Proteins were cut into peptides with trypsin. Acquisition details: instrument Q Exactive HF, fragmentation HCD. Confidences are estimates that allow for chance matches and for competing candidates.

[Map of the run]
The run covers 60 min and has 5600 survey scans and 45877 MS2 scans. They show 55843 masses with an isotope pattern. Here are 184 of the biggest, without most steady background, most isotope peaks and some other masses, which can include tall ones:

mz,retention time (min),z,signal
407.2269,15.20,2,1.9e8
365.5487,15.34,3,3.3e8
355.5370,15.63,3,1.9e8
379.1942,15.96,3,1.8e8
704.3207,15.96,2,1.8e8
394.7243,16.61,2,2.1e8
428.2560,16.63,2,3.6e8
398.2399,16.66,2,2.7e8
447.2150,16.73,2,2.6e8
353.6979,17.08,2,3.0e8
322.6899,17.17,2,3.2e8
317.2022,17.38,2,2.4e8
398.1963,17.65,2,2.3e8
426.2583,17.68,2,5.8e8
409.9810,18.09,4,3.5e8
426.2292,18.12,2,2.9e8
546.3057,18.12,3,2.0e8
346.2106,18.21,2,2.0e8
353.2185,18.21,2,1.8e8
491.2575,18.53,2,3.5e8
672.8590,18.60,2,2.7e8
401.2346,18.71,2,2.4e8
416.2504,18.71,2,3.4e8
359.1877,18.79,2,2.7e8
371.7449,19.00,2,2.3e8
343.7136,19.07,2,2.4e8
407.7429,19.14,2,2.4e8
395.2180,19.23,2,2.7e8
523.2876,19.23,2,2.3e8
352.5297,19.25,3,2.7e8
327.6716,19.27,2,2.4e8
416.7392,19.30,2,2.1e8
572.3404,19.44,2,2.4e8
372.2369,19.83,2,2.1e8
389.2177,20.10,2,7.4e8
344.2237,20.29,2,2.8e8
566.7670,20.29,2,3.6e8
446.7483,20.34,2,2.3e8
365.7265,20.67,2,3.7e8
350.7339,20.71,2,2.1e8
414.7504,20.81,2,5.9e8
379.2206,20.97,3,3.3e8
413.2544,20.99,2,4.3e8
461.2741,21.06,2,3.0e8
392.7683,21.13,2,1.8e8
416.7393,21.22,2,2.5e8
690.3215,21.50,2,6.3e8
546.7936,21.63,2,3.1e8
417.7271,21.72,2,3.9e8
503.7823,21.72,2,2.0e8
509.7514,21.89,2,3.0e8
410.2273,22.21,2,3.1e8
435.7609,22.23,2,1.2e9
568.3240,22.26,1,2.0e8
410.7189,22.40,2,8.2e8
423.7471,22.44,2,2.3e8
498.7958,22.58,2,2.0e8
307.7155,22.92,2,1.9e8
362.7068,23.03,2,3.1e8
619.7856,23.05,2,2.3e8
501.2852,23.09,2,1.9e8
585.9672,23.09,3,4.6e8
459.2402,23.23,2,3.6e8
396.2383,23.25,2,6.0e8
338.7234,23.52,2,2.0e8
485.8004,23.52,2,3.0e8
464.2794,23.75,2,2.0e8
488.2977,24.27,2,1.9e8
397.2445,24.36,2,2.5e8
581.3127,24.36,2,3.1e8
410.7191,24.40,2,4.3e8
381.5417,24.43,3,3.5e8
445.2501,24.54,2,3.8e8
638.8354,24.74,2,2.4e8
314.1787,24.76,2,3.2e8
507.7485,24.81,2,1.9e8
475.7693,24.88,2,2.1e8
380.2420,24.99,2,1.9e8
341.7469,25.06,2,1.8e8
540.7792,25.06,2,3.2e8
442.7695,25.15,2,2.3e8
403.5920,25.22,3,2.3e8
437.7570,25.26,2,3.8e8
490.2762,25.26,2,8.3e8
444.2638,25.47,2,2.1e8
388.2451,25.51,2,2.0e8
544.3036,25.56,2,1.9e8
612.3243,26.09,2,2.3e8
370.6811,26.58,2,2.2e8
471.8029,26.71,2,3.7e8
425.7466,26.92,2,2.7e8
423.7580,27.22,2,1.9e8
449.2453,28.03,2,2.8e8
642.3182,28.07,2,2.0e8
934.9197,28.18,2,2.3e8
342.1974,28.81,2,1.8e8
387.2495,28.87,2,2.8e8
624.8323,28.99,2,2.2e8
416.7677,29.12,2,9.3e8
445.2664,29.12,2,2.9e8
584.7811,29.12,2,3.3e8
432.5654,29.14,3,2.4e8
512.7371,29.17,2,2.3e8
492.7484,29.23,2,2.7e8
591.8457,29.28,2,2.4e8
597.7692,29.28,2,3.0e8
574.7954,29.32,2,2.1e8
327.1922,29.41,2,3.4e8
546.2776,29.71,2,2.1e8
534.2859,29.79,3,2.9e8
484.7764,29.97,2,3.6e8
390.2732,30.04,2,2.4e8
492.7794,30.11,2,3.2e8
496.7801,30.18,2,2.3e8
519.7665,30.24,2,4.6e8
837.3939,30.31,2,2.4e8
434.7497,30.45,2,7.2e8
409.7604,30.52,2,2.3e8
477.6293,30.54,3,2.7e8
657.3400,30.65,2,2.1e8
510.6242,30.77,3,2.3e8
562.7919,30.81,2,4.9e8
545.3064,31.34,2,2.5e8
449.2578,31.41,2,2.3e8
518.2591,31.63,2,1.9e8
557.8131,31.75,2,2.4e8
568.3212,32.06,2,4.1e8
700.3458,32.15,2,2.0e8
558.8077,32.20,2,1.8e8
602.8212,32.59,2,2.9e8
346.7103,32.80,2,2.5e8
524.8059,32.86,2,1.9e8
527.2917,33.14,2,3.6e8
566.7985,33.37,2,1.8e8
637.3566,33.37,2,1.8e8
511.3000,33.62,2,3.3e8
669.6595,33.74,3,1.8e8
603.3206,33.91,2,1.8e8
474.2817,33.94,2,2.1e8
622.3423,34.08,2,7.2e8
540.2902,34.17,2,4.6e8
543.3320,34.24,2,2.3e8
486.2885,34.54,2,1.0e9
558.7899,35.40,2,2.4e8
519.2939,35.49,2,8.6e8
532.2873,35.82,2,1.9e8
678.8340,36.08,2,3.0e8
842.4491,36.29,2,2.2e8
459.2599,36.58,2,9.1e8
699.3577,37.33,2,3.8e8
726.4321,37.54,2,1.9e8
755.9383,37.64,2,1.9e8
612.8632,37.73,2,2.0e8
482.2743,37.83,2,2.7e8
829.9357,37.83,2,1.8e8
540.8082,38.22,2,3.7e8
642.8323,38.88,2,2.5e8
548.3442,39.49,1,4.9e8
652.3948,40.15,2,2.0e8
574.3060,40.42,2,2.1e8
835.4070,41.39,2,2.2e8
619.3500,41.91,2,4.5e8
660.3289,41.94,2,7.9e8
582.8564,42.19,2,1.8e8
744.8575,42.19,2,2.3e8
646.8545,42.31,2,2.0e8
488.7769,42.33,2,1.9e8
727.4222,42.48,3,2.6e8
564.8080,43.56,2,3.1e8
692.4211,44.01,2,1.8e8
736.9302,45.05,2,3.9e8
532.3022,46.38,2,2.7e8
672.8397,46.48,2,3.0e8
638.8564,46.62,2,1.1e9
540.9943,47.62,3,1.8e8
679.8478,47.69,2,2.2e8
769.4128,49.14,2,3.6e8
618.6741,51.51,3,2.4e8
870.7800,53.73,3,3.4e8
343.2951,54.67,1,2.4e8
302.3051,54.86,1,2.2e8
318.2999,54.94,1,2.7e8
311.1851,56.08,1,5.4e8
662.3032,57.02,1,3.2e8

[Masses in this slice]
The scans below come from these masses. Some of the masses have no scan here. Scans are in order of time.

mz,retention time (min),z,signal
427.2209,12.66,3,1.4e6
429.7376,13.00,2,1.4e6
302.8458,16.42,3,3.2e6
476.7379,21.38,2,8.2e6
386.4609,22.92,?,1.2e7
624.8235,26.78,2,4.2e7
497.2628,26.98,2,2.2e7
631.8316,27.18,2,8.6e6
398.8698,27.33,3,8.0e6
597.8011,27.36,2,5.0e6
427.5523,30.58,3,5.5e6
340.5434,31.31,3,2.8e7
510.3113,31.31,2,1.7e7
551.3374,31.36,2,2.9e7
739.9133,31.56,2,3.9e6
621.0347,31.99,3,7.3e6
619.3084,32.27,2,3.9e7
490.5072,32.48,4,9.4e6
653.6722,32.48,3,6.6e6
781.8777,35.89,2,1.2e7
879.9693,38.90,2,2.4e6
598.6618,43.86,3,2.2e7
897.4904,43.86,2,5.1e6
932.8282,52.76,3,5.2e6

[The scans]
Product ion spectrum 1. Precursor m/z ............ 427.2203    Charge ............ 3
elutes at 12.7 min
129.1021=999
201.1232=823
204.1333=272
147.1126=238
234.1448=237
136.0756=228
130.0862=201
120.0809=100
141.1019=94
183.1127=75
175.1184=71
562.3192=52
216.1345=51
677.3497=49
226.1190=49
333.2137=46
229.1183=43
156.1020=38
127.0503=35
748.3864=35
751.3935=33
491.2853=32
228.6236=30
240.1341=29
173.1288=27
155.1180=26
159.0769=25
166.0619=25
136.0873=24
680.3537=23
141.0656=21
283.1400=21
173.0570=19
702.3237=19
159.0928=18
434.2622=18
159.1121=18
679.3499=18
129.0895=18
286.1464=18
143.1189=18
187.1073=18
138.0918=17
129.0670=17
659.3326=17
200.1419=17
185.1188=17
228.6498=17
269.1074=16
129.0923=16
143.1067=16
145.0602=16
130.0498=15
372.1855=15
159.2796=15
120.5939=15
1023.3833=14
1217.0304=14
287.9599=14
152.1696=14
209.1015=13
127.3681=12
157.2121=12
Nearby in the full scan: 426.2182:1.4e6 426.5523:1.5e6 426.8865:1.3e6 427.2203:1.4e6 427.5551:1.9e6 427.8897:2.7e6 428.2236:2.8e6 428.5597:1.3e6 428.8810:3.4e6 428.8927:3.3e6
Best candidate: DLGDKADAGTVSK via the M+3 peak
ID confidence: 0.99
Assigned peaks:
147.1126  y1
234.1448  y2
333.2137  y3
434.2622  y4
491.2853  y5
562.3192  y6
677.3497  y7
748.3864  y8
229.1183  b2
129.1021  y1-H2O
130.0862  y1-NH3
216.1345  y2-H2O
659.3326  y7-H2O
201.1232  a2
129.0670  internal AG
141.0656  internal GT-H2O
145.0602  internal GD-CO
159.0769  internal GT
159.1121  internal VS-CO
173.0570  internal GD
187.1073  internal VS
372.1855  internal GDKA

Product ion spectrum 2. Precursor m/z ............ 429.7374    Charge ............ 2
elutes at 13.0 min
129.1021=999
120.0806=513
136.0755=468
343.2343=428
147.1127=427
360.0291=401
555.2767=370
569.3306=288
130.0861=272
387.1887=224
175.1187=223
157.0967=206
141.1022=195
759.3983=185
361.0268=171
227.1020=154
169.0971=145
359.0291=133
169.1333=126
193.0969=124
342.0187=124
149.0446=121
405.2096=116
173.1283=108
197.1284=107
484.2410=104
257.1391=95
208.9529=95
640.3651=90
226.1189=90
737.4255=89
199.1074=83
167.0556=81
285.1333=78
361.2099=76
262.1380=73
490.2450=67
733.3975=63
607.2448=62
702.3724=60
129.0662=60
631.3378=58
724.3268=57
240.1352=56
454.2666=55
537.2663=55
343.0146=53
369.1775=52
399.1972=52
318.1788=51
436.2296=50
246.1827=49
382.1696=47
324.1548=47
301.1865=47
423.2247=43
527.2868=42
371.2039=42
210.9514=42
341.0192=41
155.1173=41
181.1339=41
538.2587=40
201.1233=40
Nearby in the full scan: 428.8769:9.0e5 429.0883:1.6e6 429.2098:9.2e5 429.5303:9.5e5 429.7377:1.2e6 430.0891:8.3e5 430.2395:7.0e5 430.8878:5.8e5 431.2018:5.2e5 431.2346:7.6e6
Best candidate: VGAGNVVDK
ID confidence: 0.99
Assigned peaks:
147.1127  y1
262.1380  y2
361.2099  y3
631.3378  y6
702.3724  y7
759.3983  y8
157.0967  b2
399.1972  b5
130.0861  y1-NH3
382.1696  b5-NH3
129.1021  a2
371.2039  a5

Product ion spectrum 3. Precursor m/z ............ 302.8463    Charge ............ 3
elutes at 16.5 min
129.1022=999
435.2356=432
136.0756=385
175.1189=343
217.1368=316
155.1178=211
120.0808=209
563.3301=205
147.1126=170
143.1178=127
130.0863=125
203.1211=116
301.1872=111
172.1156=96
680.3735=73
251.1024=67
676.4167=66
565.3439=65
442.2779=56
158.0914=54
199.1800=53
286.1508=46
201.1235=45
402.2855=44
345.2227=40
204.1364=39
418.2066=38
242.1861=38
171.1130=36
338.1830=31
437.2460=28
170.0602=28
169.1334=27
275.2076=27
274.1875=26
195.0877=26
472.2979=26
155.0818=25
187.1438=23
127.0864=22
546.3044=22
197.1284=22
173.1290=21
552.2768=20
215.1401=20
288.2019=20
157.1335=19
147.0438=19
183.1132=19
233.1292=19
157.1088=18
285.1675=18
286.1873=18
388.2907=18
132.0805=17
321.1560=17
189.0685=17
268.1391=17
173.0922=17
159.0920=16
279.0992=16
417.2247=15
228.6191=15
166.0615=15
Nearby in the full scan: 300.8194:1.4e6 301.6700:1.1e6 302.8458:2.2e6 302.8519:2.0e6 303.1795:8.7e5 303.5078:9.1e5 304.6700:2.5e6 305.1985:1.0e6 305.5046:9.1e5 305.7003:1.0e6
Best candidate: VMIKPYR
ID confidence: 0.95
Assigned peaks:
175.1189  y1
338.1830  y2
435.2356  y3
563.3301  y4
676.4167  y5
472.2979  b4
157.1088  y1-H2O
158.0914  y1-NH3
321.1560  y2-NH3
417.2247  y3-H2O
418.2066  y3-NH3
546.3044  y4-NH3
203.1211  a2
136.0756  imm Y

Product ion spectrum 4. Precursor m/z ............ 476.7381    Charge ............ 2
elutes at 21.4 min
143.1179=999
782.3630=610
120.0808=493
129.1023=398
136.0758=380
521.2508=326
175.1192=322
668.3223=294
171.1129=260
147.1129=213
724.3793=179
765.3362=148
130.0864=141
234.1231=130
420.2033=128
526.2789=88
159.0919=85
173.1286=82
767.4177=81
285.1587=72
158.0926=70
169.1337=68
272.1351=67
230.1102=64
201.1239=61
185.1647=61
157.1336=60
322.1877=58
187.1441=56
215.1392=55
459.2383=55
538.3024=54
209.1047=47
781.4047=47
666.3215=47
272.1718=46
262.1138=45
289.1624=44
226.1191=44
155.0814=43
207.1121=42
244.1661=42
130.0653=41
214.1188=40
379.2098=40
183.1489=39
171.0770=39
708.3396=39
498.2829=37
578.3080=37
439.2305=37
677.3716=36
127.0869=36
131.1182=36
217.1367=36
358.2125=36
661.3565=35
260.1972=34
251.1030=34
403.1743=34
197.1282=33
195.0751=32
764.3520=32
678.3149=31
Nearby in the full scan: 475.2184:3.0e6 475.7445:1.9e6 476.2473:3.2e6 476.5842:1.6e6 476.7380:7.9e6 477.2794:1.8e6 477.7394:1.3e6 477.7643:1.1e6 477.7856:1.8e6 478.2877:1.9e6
Best candidate: AVNFTMNR
ID confidence: 0.99
Assigned peaks:
175.1192  y1
289.1624  y2
420.2033  y3
521.2508  y4
668.3223  y5
782.3630  y6
171.1129  b2
285.1587  b3
158.0926  y1-NH3
272.1351  y2-NH3
403.1743  y3-NH3
764.3520  y6-H2O
765.3362  y6-NH3
143.1179  a2
214.1188  internal VN
120.0808  imm F

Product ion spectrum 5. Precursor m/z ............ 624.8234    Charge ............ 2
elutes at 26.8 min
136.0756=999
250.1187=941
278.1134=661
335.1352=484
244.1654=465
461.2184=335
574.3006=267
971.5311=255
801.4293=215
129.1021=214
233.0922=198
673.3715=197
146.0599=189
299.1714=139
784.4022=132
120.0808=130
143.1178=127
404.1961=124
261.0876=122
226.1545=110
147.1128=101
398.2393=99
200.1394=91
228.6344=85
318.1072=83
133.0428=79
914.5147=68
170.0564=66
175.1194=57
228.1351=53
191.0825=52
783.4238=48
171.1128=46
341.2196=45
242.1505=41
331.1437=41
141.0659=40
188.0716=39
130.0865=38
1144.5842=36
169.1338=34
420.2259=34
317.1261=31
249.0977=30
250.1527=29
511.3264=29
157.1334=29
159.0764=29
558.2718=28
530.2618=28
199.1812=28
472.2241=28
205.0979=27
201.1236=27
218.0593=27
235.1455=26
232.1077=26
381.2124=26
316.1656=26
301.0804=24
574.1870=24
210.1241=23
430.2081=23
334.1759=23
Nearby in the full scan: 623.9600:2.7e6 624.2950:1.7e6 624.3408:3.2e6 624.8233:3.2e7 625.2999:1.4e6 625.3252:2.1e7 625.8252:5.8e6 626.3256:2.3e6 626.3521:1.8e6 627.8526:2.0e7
Best candidate: NYGIQVIGC[+57.0215]PK
ID confidence: 0.99
Assigned peaks:
147.1128  y1
244.1654  y2
404.1961  y3
461.2184  y4
574.3006  y5
673.3715  y6
801.4293  y7
914.5147  y8
971.5311  y9
278.1134  b2
335.1352  b3
129.1021  y1-H2O
130.0865  y1-NH3
226.1545  y2-H2O
784.4022  y7-NH3
261.0876  b2-NH3
317.1261  b3-H2O
318.1072  b3-NH3
430.2081  b4-H2O
558.2718  b5-H2O
250.1187  a2
143.1178  internal GI-CO
171.1128  internal GI
200.1394  internal QV-CO
218.0593  internal GC[+57.0215]
228.1351  internal QV
242.1505  internal IQ
299.1714  internal GIQ
331.1437  internal IGC[+57.0215]
334.1759  internal YGI
341.2196  internal IQV
398.2393  internal GIQV
133.0428  imm C(cam)
136.0756  imm Y

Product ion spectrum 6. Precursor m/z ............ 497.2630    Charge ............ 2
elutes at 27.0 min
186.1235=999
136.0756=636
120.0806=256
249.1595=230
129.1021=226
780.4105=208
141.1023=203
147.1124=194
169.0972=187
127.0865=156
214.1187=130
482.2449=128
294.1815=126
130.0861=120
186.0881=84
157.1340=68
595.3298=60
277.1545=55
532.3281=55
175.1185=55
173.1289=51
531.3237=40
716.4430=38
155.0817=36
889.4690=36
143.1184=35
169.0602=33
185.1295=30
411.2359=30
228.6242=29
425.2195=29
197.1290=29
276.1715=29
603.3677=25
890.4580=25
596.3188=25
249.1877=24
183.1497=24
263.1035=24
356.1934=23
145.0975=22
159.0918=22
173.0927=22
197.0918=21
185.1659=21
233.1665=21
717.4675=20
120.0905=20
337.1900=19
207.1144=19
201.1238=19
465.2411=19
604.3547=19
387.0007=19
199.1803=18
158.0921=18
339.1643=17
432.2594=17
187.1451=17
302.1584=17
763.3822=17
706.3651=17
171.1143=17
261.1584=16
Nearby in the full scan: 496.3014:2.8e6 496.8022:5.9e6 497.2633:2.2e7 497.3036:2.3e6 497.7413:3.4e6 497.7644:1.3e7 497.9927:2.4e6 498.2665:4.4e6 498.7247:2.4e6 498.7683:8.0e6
Best candidate: NVGQIGMFK
ID confidence: 0.99
Assigned peaks:
147.1124  y1
294.1815  y2
425.2195  y3
482.2449  y4
595.3298  y5
780.4105  y7
214.1187  b2
129.1021  y1-H2O
130.0861  y1-NH3
276.1715  y2-H2O
277.1545  y2-NH3
706.3651  y6-NH3
763.3822  y7-NH3
197.0918  b2-NH3
186.1235  a2
143.1184  internal IG-CO
158.0921  internal GQ-CO
171.1143  internal IG
186.0881  internal GQ
356.1934  internal GQIG
120.0806  imm F

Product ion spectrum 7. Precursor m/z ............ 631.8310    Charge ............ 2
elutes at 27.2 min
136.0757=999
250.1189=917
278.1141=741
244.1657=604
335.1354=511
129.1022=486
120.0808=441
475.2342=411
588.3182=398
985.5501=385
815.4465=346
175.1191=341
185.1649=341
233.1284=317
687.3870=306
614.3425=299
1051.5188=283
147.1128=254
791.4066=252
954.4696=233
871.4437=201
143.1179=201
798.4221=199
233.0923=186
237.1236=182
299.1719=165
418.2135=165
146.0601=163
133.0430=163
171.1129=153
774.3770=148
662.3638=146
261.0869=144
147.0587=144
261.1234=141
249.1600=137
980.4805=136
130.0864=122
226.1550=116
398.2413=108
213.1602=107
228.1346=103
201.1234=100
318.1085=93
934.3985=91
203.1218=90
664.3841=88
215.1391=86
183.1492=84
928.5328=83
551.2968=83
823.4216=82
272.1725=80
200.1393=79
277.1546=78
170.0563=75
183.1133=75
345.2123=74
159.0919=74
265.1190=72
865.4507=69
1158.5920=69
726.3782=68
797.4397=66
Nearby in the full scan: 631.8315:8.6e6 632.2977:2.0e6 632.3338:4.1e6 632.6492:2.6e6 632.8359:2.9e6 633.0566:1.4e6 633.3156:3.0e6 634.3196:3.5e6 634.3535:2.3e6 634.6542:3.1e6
Against scan 5, the neutral mass is about 14.02 Da heavier. The peaks in common include scan 5's b2, b3, y1 and y2. Shifted by that mass: scan 5's y3 to 418.2135, y4 to 475.2342, y5 to 588.3182, y6 to 687.3870, y7 to 815.4465.
Best candidate: NYGIQVIGC[+71.0371]PK
ID confidence: 0.90
Assigned peaks:
147.1128  y1
244.1657  y2
418.2135  y3
475.2342  y4
588.3182  y5
687.3870  y6
815.4465  y7
928.5328  y8
985.5501  y9
278.1141  b2
335.1354  b3
129.1022  y1-H2O
130.0864  y1-NH3
226.1550  y2-H2O
798.4221  y7-NH3
261.0869  b2-NH3
318.1085  b3-NH3
250.1189  a2
143.1179  internal GI-CO
171.1129  internal GI
185.1649  internal VI-CO
200.1393  internal QV-CO
213.1602  internal VI
228.1346  internal QV
299.1719  internal GIQ
398.2413  internal GIQV
136.0757  imm Y

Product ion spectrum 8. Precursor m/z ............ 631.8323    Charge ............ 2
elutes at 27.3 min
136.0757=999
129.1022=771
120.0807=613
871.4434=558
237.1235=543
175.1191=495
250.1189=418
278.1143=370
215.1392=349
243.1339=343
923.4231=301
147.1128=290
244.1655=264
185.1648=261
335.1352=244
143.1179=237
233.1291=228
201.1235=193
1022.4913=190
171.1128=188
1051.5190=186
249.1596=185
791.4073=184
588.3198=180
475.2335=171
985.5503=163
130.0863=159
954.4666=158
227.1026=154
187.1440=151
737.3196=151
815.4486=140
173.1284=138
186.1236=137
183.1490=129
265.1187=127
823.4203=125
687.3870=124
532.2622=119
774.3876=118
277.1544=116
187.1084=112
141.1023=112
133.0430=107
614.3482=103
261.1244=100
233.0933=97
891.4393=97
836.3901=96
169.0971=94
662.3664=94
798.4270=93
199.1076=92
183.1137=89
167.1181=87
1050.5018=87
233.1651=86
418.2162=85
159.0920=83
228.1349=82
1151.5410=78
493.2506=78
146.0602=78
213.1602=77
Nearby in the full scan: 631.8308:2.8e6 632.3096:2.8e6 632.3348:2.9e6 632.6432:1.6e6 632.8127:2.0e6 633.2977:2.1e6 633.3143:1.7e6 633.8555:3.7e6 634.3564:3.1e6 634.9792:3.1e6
Same precursor as scan 7 and at about the same time. Recurring here: scan 7's y1, y2, y3, y4, y5, y6, y7 and y9.
Best candidate: NYGIQVIGC[+71.0371]PK
ID confidence: 0.90
Assigned peaks:
147.1128  y1
244.1655  y2
418.2162  y3
475.2335  y4
588.3198  y5
687.3870  y6
815.4486  y7
985.5503  y9
278.1143  b2
335.1352  b3
129.1022  y1-H2O
130.0863  y1-NH3
250.1189  a2
136.0757  imm Y

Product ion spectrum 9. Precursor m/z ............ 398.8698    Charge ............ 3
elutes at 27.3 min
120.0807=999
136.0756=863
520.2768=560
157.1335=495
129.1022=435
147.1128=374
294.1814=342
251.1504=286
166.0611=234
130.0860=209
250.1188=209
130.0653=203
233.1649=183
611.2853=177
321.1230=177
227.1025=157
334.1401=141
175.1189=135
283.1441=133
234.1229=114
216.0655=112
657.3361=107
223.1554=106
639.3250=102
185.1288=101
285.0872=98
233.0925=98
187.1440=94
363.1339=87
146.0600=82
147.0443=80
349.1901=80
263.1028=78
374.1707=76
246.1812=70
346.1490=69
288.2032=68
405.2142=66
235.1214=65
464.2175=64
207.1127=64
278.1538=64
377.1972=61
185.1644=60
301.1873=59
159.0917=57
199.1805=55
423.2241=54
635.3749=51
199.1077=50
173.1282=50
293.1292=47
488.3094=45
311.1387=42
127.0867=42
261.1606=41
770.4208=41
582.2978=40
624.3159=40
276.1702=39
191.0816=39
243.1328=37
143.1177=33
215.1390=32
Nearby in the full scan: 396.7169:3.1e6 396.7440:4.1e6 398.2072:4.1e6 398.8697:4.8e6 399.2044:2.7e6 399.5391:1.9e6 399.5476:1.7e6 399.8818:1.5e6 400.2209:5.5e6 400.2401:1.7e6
Best candidate: NYFIHPEFK
ID confidence: 0.99
Assigned peaks:
147.1128  y1
294.1814  y2
423.2241  y3
520.2768  y4
657.3361  y5
770.4208  y6
129.1022  y1-H2O
130.0860  y1-NH3
276.1702  y2-H2O
405.2142  y3-H2O
639.3250  y5-H2O
377.1972  y6-NH3++
250.1188  a2
199.1077  internal PE-CO
223.1554  internal IH-CO
227.1025  internal PE
233.1649  internal FI-CO
235.1214  internal HP
251.1504  internal IH
261.1606  internal FI
283.1441  internal YF-CO
311.1387  internal YF
374.1707  internal PEF
120.0807  imm F
136.0756  imm Y

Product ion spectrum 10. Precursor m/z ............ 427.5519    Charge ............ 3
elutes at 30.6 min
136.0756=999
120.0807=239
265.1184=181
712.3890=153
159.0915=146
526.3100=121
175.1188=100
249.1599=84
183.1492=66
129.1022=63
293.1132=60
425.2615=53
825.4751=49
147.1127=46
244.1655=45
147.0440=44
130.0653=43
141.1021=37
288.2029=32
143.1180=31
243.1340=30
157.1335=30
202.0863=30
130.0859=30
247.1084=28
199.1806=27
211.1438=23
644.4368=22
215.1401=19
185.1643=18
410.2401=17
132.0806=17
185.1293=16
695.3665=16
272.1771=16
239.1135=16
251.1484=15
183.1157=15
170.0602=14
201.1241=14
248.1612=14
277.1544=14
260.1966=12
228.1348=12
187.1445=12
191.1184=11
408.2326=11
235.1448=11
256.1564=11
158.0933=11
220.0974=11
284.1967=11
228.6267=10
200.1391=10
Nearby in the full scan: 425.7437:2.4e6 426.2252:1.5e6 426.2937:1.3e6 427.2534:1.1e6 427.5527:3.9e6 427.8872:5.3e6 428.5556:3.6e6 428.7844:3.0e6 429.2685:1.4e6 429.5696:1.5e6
Best candidate: YEYLWTHIR
ID confidence: 0.99
Assigned peaks:
175.1188  y1
288.2029  y2
425.2615  y3
526.3100  y4
712.3890  y5
825.4751  y6
293.1132  b2
158.0933  y1-NH3
408.2326  y3-NH3
695.3665  y5-NH3
265.1184  a2
239.1135  internal TH
249.1599  internal YL-CO
251.1484  internal HI
277.1544  internal YL
136.0756  imm Y
159.0915  imm W

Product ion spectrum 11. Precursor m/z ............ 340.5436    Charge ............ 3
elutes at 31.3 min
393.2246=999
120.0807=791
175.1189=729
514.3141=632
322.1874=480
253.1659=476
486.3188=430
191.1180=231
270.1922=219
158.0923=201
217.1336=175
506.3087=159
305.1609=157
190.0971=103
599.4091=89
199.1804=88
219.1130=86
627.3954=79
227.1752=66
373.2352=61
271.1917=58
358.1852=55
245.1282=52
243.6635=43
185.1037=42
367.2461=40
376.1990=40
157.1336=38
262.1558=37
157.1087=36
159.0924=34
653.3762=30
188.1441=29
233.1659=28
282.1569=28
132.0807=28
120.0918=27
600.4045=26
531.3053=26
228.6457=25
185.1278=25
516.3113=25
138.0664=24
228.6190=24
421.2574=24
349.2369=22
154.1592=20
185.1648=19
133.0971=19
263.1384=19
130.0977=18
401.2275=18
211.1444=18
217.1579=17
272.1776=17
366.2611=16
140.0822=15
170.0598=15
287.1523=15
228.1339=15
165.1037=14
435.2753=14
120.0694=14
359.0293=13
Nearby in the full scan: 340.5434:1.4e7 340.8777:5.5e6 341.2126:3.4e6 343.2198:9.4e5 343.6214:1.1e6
Best candidate: LRPFLAFR
ID confidence: 0.99
Assigned peaks:
175.1189  y1
322.1874  y2
393.2246  y3
506.3087  y4
653.3762  y5
270.1922  b2
367.2461  b3
514.3141  b4
627.3954  b5
157.1087  y1-H2O
158.0923  y1-NH3
305.1609  y2-NH3
376.1990  y3-NH3
253.1659  b2-NH3
349.2369  b3-H2O
486.3188  a4
157.1336  internal LA-CO
185.1278  internal LA
191.1180  internal AF-CO
217.1336  internal PF-CO
219.1130  internal AF
245.1282  internal PF
401.2275  internal RPF
120.0807  imm F

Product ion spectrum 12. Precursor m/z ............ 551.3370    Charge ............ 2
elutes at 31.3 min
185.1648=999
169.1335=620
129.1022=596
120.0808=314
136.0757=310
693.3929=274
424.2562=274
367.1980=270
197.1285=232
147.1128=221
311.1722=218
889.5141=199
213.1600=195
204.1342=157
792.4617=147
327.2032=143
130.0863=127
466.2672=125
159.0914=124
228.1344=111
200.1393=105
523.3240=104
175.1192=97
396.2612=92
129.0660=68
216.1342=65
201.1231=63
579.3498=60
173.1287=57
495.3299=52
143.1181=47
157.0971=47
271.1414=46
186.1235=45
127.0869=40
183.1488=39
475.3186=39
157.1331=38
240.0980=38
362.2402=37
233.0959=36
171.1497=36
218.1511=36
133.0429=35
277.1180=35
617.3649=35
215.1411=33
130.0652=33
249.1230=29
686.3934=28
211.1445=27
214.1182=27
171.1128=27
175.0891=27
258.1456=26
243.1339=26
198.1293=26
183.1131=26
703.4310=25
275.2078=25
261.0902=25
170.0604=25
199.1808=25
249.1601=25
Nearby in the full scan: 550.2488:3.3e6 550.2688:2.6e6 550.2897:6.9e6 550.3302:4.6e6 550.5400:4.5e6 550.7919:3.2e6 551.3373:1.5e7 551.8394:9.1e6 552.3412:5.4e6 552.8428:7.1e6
Best candidate: VIPVNLVYGK
ID confidence: 0.99
Assigned peaks:
147.1128  y1
204.1342  y2
367.1980  y3
466.2672  y4
579.3498  y5
693.3929  y6
792.4617  y7
889.5141  y8
213.1600  b2
523.3240  b5
129.1022  y1-H2O
130.0863  y1-NH3
186.1235  y2-H2O
185.1648  a2
495.3299  a5
169.1335  internal PV-CO
183.1488  internal IP-CO
197.1285  internal PV
200.1393  internal NL-CO
211.1445  internal IP
214.1182  internal VN
228.1344  internal NL
311.1722  internal PVN
327.2032  internal VNL
424.2562  internal IPVN
136.0757  imm Y

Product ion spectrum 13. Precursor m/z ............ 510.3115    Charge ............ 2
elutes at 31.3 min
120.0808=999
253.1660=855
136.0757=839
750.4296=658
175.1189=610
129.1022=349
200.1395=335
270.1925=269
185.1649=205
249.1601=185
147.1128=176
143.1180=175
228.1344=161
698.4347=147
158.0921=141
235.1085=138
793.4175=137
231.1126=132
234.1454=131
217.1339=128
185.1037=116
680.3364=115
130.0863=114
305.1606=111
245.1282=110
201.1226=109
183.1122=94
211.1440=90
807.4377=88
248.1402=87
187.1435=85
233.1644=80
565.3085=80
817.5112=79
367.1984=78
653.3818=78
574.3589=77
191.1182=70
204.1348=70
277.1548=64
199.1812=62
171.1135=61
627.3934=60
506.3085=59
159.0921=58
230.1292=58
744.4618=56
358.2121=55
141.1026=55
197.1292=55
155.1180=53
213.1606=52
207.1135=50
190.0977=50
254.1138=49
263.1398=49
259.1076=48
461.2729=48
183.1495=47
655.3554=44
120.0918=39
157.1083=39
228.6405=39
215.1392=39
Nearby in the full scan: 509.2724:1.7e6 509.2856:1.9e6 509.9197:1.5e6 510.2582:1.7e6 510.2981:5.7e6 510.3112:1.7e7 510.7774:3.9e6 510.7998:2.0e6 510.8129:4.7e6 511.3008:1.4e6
Same neutral mass as scan 11, at another charge and at about the same time. The peaks in common include that scan's b2, b5, y1, y4 and y5.
Best candidate: LRPFLAFR
ID confidence: 0.99
Assigned peaks:
175.1189  y1
506.3085  y4
653.3818  y5
750.4296  y6
270.1925  b2
627.3934  b5
698.4347  b6
157.1083  y1-H2O
158.0921  y1-NH3
305.1606  y2-NH3
253.1660  b2-NH3
217.1339  internal PF-CO
245.1282  internal PF
358.2121  internal PFL
120.0808  imm F

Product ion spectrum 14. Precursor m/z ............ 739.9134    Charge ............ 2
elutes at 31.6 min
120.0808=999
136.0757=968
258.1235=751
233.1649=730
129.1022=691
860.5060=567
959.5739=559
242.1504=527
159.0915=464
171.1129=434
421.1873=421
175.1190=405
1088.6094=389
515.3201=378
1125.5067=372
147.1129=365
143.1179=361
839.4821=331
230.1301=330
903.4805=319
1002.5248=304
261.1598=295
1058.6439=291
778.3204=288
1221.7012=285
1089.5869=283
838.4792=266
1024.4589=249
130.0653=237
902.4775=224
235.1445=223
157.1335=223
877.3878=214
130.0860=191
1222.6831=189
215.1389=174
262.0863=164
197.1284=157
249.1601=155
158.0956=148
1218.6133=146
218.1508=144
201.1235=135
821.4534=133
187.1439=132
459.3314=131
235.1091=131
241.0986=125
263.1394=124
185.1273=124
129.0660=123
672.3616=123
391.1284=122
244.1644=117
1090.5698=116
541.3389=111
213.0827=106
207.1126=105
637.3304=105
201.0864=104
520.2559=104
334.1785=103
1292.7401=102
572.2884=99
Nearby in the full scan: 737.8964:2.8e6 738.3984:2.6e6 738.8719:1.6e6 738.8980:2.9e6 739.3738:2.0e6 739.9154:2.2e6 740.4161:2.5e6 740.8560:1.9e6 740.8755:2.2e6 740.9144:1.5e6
Best candidate: WAYVVGC[+57.0215]AIALKK
ID confidence: 0.99
Assigned peaks:
147.1129  y1
459.3314  y4
860.5060  y8
959.5739  y9
1058.6439  y10
1221.7012  y11
1292.7401  y12
258.1235  b2
421.1873  b3
520.2559  b4
129.1022  y1-H2O
130.0860  y1-NH3
230.1301  a2
334.1785  internal AYV
136.0757  imm Y
159.0915  imm W

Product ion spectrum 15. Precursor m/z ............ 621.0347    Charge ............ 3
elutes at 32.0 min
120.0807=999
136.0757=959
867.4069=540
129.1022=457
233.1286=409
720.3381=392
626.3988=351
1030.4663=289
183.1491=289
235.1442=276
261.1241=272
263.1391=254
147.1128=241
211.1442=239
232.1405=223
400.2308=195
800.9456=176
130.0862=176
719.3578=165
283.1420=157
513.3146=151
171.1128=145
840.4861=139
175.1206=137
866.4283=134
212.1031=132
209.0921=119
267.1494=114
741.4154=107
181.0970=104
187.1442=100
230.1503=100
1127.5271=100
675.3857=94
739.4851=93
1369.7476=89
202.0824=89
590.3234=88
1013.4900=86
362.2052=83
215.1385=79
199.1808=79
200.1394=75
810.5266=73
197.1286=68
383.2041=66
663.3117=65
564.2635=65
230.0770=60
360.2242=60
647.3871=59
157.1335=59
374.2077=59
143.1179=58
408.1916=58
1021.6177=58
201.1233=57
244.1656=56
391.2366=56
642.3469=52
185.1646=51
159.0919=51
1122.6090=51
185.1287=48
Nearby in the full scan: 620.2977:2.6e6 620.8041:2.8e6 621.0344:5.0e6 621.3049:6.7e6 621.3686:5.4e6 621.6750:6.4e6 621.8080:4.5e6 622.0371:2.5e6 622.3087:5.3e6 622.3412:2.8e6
Best candidate: VKVEGEVVPNAILIPQR
ID confidence: 0.99
Assigned peaks:
175.1206  y1
400.2308  y3
513.3146  y4
626.3988  y5
739.4851  y6
810.5266  y7
1021.6177  y9
642.3469  b6
741.4154  b7
840.4861  b8
1122.6090  b11
383.2041  y3-NH3
211.1442  b2-NH3
362.2052  b7-H2O++
Probable second peptide in the scan: LPYFGGMDNVK, 2+, precursor 620.80. Ions: y1 147.1128, y3 360.2242, b3 374.2077, y6 663.3117, y7 720.3381, y8 867.4069, y9 1030.4663, y10 1127.5271

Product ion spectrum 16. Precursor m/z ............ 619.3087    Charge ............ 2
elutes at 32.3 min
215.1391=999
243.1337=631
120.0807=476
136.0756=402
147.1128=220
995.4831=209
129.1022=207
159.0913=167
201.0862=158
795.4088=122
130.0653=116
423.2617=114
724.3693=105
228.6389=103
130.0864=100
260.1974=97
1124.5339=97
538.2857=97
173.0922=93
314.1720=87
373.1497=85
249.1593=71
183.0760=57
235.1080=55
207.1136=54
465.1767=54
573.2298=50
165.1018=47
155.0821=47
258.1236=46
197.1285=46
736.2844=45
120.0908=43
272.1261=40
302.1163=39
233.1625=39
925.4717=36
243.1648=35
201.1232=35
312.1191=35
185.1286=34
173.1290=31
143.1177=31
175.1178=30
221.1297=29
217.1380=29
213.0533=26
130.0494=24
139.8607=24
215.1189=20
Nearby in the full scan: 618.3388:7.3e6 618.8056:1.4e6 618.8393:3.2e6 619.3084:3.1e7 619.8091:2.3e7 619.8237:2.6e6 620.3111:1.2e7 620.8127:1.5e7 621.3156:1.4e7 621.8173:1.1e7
Best candidate: IEAEAWDYIK
ID confidence: 0.99
Assigned peaks:
147.1128  y1
260.1974  y2
423.2617  y3
538.2857  y4
724.3693  y5
795.4088  y6
995.4831  y8
1124.5339  y9
243.1337  b2
314.1720  b3
129.1022  y1-H2O
130.0864  y1-NH3
215.1391  a2
173.0922  internal EA-CO
183.0760  internal EA-H2O
201.0862  internal EA
258.1236  internal AW
272.1261  internal AEA
302.1163  internal WD
373.1497  internal AWD
465.1767  internal WDY
136.0756  imm Y
159.0913  imm W

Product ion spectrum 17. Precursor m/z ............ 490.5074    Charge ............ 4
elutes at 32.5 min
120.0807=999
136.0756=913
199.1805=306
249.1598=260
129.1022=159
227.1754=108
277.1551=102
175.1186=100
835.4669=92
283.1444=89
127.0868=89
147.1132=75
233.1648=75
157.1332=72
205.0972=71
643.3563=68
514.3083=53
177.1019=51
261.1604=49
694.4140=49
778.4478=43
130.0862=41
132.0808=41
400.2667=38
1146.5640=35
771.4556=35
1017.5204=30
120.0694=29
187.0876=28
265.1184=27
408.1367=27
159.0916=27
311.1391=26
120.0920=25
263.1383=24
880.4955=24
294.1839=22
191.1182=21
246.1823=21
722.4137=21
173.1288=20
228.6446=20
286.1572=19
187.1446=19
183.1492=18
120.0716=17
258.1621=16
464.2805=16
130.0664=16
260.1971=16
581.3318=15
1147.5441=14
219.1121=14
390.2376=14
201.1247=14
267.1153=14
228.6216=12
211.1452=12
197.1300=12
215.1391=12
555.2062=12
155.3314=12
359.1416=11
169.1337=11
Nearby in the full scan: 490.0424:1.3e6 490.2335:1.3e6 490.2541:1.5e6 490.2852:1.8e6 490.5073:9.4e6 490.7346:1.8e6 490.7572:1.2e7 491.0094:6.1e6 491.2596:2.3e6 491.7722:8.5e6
Best candidate: ILYLFYEDMKENPKR
ID confidence: 0.99
Assigned peaks:
175.1186  y1
400.2667  y3
514.3083  y4
643.3563  y5
771.4556  y6
1017.5204  y8
1146.5640  y9
227.1754  b2
390.2376  b3
199.1805  a2
233.1648  internal LF-CO
249.1598  internal LY-CO
261.1604  internal LF
277.1551  internal LY
283.1444  internal FY-CO
311.1391  internal FY
555.2062  internal FYED
120.0807  imm F
136.0756  imm Y

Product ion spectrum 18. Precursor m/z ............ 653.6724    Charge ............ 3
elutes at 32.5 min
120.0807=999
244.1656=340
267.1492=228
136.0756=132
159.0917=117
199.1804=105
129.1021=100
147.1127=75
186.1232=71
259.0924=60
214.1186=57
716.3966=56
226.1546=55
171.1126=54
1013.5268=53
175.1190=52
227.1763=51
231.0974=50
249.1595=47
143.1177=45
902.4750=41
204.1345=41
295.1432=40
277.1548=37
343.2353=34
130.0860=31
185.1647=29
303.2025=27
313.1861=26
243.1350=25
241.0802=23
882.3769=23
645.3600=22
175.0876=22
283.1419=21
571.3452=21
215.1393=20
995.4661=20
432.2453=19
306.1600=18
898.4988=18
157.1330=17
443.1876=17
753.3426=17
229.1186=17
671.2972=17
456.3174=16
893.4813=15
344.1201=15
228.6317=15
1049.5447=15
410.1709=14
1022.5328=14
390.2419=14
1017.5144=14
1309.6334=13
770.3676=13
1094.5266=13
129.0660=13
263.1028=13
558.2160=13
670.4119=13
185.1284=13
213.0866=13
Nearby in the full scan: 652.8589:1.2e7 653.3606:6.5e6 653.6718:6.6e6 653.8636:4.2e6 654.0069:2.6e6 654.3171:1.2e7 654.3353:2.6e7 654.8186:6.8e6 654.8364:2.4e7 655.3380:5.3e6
The same neutral mass as scan 17, in a different charge state and at about the same time. Shared peaks include scan 17's b2, b3, y1 and y8.
Best candidate: ILYLFYEDMKENPKR
ID confidence: 0.90
Assigned peaks:
175.1190  y1
902.4750  y7
1017.5144  y8
1309.6334  y10
227.1763  b2
390.2419  b3
199.1804  a2
120.0807  imm F
136.0756  imm Y

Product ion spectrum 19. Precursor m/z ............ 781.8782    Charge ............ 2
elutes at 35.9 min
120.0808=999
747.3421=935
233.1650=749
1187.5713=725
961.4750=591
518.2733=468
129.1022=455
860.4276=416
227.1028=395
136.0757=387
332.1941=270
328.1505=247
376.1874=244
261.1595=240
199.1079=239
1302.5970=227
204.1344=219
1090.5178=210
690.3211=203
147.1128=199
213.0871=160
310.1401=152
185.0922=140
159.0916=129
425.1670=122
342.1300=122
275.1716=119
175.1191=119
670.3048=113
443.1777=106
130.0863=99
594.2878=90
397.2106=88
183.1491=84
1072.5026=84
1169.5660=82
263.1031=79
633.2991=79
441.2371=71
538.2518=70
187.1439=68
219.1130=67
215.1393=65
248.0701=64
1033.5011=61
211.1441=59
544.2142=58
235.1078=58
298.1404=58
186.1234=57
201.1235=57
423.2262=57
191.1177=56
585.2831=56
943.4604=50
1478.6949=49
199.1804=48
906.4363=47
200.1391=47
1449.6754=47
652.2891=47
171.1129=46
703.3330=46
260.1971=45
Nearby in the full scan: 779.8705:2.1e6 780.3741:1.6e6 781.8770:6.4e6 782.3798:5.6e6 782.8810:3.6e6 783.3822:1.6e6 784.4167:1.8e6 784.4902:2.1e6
Best candidate: IFDPETLGGDWGAGK
ID confidence: 0.99
Assigned peaks:
147.1128  y1
204.1344  y2
275.1716  y3
332.1941  y4
518.2733  y5
633.2991  y6
690.3211  y7
747.3421  y8
860.4276  y9
961.4750  y10
1090.5178  y11
1187.5713  y12
594.2878  y12++
1302.5970  y13
1449.6754  y14
261.1595  b2
376.1874  b3
703.3330  b6
129.1022  y1-H2O
130.0863  y1-NH3
186.1234  y2-H2O
943.4604  y10-H2O
1072.5026  y11-H2O
1169.5660  y12-H2O
585.2831  y12-H2O++
233.1650  a2
171.1129  internal LG
185.0922  internal DP-CO
187.1439  internal TL-CO
199.1079  internal PE-CO
213.0871  internal DP
215.1393  internal TL
227.1028  internal PE
235.1078  internal FD-CO
263.1031  internal FD
310.1401  internal PET-H2O
328.1505  internal PET
342.1300  internal DPE
441.2371  internal PETL
443.1777  internal DPET
120.0808  imm F
159.0916  imm W

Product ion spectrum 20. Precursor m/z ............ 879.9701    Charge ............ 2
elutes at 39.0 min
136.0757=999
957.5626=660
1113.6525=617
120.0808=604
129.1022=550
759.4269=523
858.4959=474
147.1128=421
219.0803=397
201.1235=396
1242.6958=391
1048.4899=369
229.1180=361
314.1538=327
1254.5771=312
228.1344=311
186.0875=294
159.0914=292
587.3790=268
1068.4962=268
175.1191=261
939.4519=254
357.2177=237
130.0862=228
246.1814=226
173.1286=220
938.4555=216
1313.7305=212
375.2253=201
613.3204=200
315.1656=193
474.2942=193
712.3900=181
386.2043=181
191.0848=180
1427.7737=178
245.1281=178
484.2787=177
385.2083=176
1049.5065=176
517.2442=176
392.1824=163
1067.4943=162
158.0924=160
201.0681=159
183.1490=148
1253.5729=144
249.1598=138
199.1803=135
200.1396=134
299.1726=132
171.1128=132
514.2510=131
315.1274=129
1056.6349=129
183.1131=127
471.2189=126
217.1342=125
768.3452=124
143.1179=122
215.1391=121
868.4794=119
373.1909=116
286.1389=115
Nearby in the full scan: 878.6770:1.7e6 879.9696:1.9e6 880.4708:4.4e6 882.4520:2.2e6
Best candidate: MSINAEGVVVGDLVEVK
ID confidence: 0.99
Assigned peaks:
147.1128  y1
246.1814  y2
375.2253  y3
474.2942  y4
587.3790  y5
759.4269  y7
858.4959  y8
957.5626  y9
1056.6349  y10
1113.6525  y11
1242.6958  y12
1313.7305  y13
1427.7737  y14
219.0803  b2
517.2442  b5
129.1022  y1-H2O
130.0862  y1-NH3
357.2177  y3-H2O
201.0681  b2-H2O
314.1538  b3-H2O
191.0848  a2
286.1389  internal EGV
299.1726  internal INA
315.1656  internal SIN
385.2083  internal EGVV
386.2043  internal SINA
Probable second peptide in the scan: EVYLWEGIQAAC[+57.0215]YR, 2+, precursor 879.42. Ions: y1 175.1191, b2 229.1180, b3 392.1824, y6 768.3452, y8 938.4555, y9 1067.4943, y10 1253.5729

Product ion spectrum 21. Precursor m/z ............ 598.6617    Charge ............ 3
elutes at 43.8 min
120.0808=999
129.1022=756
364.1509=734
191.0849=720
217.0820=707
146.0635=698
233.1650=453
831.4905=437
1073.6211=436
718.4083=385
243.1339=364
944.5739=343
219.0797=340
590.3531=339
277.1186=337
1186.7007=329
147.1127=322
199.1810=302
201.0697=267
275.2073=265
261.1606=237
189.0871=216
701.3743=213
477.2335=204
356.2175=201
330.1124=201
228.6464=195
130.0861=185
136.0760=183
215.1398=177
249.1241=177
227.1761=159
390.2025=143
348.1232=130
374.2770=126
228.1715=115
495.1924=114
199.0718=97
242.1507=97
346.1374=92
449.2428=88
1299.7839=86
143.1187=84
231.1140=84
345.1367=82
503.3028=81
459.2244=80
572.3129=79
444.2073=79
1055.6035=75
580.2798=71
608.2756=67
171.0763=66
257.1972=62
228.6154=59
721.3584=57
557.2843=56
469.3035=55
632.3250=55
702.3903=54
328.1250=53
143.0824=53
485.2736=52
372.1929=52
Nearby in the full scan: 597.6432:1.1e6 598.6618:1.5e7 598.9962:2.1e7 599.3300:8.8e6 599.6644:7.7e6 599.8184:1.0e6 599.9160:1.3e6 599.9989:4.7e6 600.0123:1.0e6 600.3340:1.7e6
Best candidate: MSEFIIELLQSEVKK
ID confidence: 0.99
Assigned peaks:
147.1127  y1
275.2073  y2
374.2770  y3
590.3531  y5
718.4083  y6
831.4905  y7
944.5739  y8
1073.6211  y9
1186.7007  y10
1299.7839  y11
219.0797  b2
348.1232  b3
495.1924  b4
608.2756  b5
721.3584  b6
129.1022  y1-H2O
130.0861  y1-NH3
257.1972  y2-H2O
701.3743  y6-NH3
1055.6035  y9-H2O
201.0697  b2-H2O
330.1124  b3-H2O
191.0849  a2
580.2798  a5
189.0871  internal SE-CO
199.0718  internal SE-H2O
199.1810  internal II-CO
215.1398  internal IE-CO
217.0820  internal SE
227.1761  internal II
228.1715  internal VK
233.1650  internal FI-CO
242.1507  internal LQ
243.1339  internal IE
249.1241  internal EF-CO
261.1606  internal FI
277.1186  internal EF
346.1374  internal SEF-H2O
356.2175  internal IIE
364.1509  internal SEF
372.1929  internal EFI-H2O
390.2025  internal EFI
444.2073  internal QSEV
469.3035  internal IIEL
477.2335  internal SEFI
120.0808  imm F

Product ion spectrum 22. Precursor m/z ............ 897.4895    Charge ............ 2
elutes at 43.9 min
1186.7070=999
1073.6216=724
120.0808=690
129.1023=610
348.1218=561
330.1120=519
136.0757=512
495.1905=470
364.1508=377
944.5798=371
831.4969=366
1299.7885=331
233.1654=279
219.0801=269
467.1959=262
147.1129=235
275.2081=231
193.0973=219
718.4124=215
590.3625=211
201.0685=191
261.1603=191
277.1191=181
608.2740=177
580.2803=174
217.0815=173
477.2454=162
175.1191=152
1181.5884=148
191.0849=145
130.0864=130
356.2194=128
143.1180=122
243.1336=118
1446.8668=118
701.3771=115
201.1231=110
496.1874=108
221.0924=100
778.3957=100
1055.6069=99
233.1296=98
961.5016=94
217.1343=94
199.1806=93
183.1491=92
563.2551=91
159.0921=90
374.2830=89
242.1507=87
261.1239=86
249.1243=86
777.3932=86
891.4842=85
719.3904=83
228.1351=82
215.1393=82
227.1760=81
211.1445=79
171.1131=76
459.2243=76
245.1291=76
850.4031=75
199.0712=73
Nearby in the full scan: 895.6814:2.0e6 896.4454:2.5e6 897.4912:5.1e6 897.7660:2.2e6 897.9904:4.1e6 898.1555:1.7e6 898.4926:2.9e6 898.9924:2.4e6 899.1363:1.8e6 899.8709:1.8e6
The same neutral mass as scan 21, at another charge and at about the same time. Shared peaks include that scan's y1, y2, y6, y7, y8, y9, y10 and y11.
Best candidate: MSEFIIELLQSEVKK
ID confidence: 0.99
Assigned peaks:
147.1129  y1
275.2081  y2
718.4124  y6
831.4969  y7
944.5798  y8
1073.6216  y9
1186.7070  y10
1299.7885  y11
1446.8668  y12
219.0801  b2
348.1218  b3
495.1905  b4
608.2740  b5
850.4031  b7
129.1023  y1-H2O
130.0864  y1-NH3
701.3771  y6-NH3
1055.6069  y9-H2O
201.0685  b2-H2O
330.1120  b3-H2O
191.0849  a2
467.1959  a4
580.2803  a5
199.0712  internal SE-H2O
199.1806  internal II-CO
215.1393  internal IE-CO
217.0815  internal SE
227.1760  internal II
233.1654  internal FI-CO
242.1507  internal LQ
243.1336  internal IE
249.1243  internal EF-CO
261.1603  internal FI
277.1191  internal EF
356.2194  internal IIE
364.1508  internal SEF
120.0808  imm F

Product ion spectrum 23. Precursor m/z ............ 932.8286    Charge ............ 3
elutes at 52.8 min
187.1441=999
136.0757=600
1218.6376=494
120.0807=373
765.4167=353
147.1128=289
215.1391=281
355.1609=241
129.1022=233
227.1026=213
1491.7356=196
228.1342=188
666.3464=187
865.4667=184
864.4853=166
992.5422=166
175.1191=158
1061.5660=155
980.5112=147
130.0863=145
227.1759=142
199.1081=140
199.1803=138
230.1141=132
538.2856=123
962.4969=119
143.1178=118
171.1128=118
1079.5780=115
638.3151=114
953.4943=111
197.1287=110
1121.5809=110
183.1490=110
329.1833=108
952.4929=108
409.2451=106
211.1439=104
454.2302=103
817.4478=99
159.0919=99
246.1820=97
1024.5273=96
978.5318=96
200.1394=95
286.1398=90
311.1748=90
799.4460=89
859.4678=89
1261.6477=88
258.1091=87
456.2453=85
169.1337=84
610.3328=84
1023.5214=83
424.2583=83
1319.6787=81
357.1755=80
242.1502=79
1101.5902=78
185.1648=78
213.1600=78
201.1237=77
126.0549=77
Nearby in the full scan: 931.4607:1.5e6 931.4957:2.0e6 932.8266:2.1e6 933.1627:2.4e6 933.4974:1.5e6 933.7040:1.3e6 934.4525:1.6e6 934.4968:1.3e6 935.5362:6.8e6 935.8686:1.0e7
Best candidate: TIGGILDFYVLLGDTPEQVVQEYVK
ID confidence: 0.99
Assigned peaks:
147.1128  y1
246.1820  y2
409.2451  y3
538.2856  y4
666.3464  y5
765.4167  y6
864.4853  y7
992.5422  y8
1121.5809  y9
1218.6376  y10
1319.6787  y11
1491.7356  y13
215.1391  b2
329.1833  b4
817.4478  b8
980.5112  b9
1079.5780  b10
129.1022  y1-H2O
130.0863  y1-NH3
197.1287  b2-H2O
311.1748  b4-H2O
424.2583  b5-H2O
962.4969  b9-H2O
1061.5660  b10-H2O
187.1441  a2
143.1178  internal IG-CO
171.1128  internal IG
185.1648  internal VL-CO
199.1081  internal TP
199.1803  internal IL-CO
200.1394  internal QV-CO
213.1600  internal VL
227.1026  internal PE
227.1759  internal IL
228.1342  internal QV
230.1141  internal EQ-CO
258.1091  internal EQ
286.1398  internal LGD
355.1609  internal PEQ
357.1755  internal EQV
454.2302  internal PEQV
456.2453  internal EQVV
120.0807  imm F
136.0757  imm Y

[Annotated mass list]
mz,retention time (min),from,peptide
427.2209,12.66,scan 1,DLGDKADAGTVSK via the M+3 peak
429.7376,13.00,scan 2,VGAGNVVDK
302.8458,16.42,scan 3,VMIKPYR
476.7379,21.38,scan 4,AVNFTMNR
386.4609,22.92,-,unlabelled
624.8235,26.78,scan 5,NYGIQVIGC[+57.0215]PK
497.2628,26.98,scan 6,NVGQIGMFK
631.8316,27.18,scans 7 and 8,NYGIQVIGC[+71.0371]PK
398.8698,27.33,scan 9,NYFIHPEFK
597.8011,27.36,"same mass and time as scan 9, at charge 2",NYFIHPEFK
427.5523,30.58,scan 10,YEYLWTHIR
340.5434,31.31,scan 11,LRPFLAFR
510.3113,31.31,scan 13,LRPFLAFR
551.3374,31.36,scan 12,VIPVNLVYGK
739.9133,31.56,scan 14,WAYVVGC[+57.0215]AIALKK
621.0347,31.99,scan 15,VKVEGEVVPNAILIPQR
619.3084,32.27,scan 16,IEAEAWDYIK
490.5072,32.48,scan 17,ILYLFYEDMKENPKR
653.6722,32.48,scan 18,ILYLFYEDMKENPKR
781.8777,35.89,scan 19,IFDPETLGGDWGAGK
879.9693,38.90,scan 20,MSINAEGVVVGDLVEVK
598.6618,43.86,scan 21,MSEFIIELLQSEVKK
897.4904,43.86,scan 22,MSEFIIELLQSEVKK
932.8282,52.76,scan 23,TIGGILDFYVLLGDTPEQVVQEYVK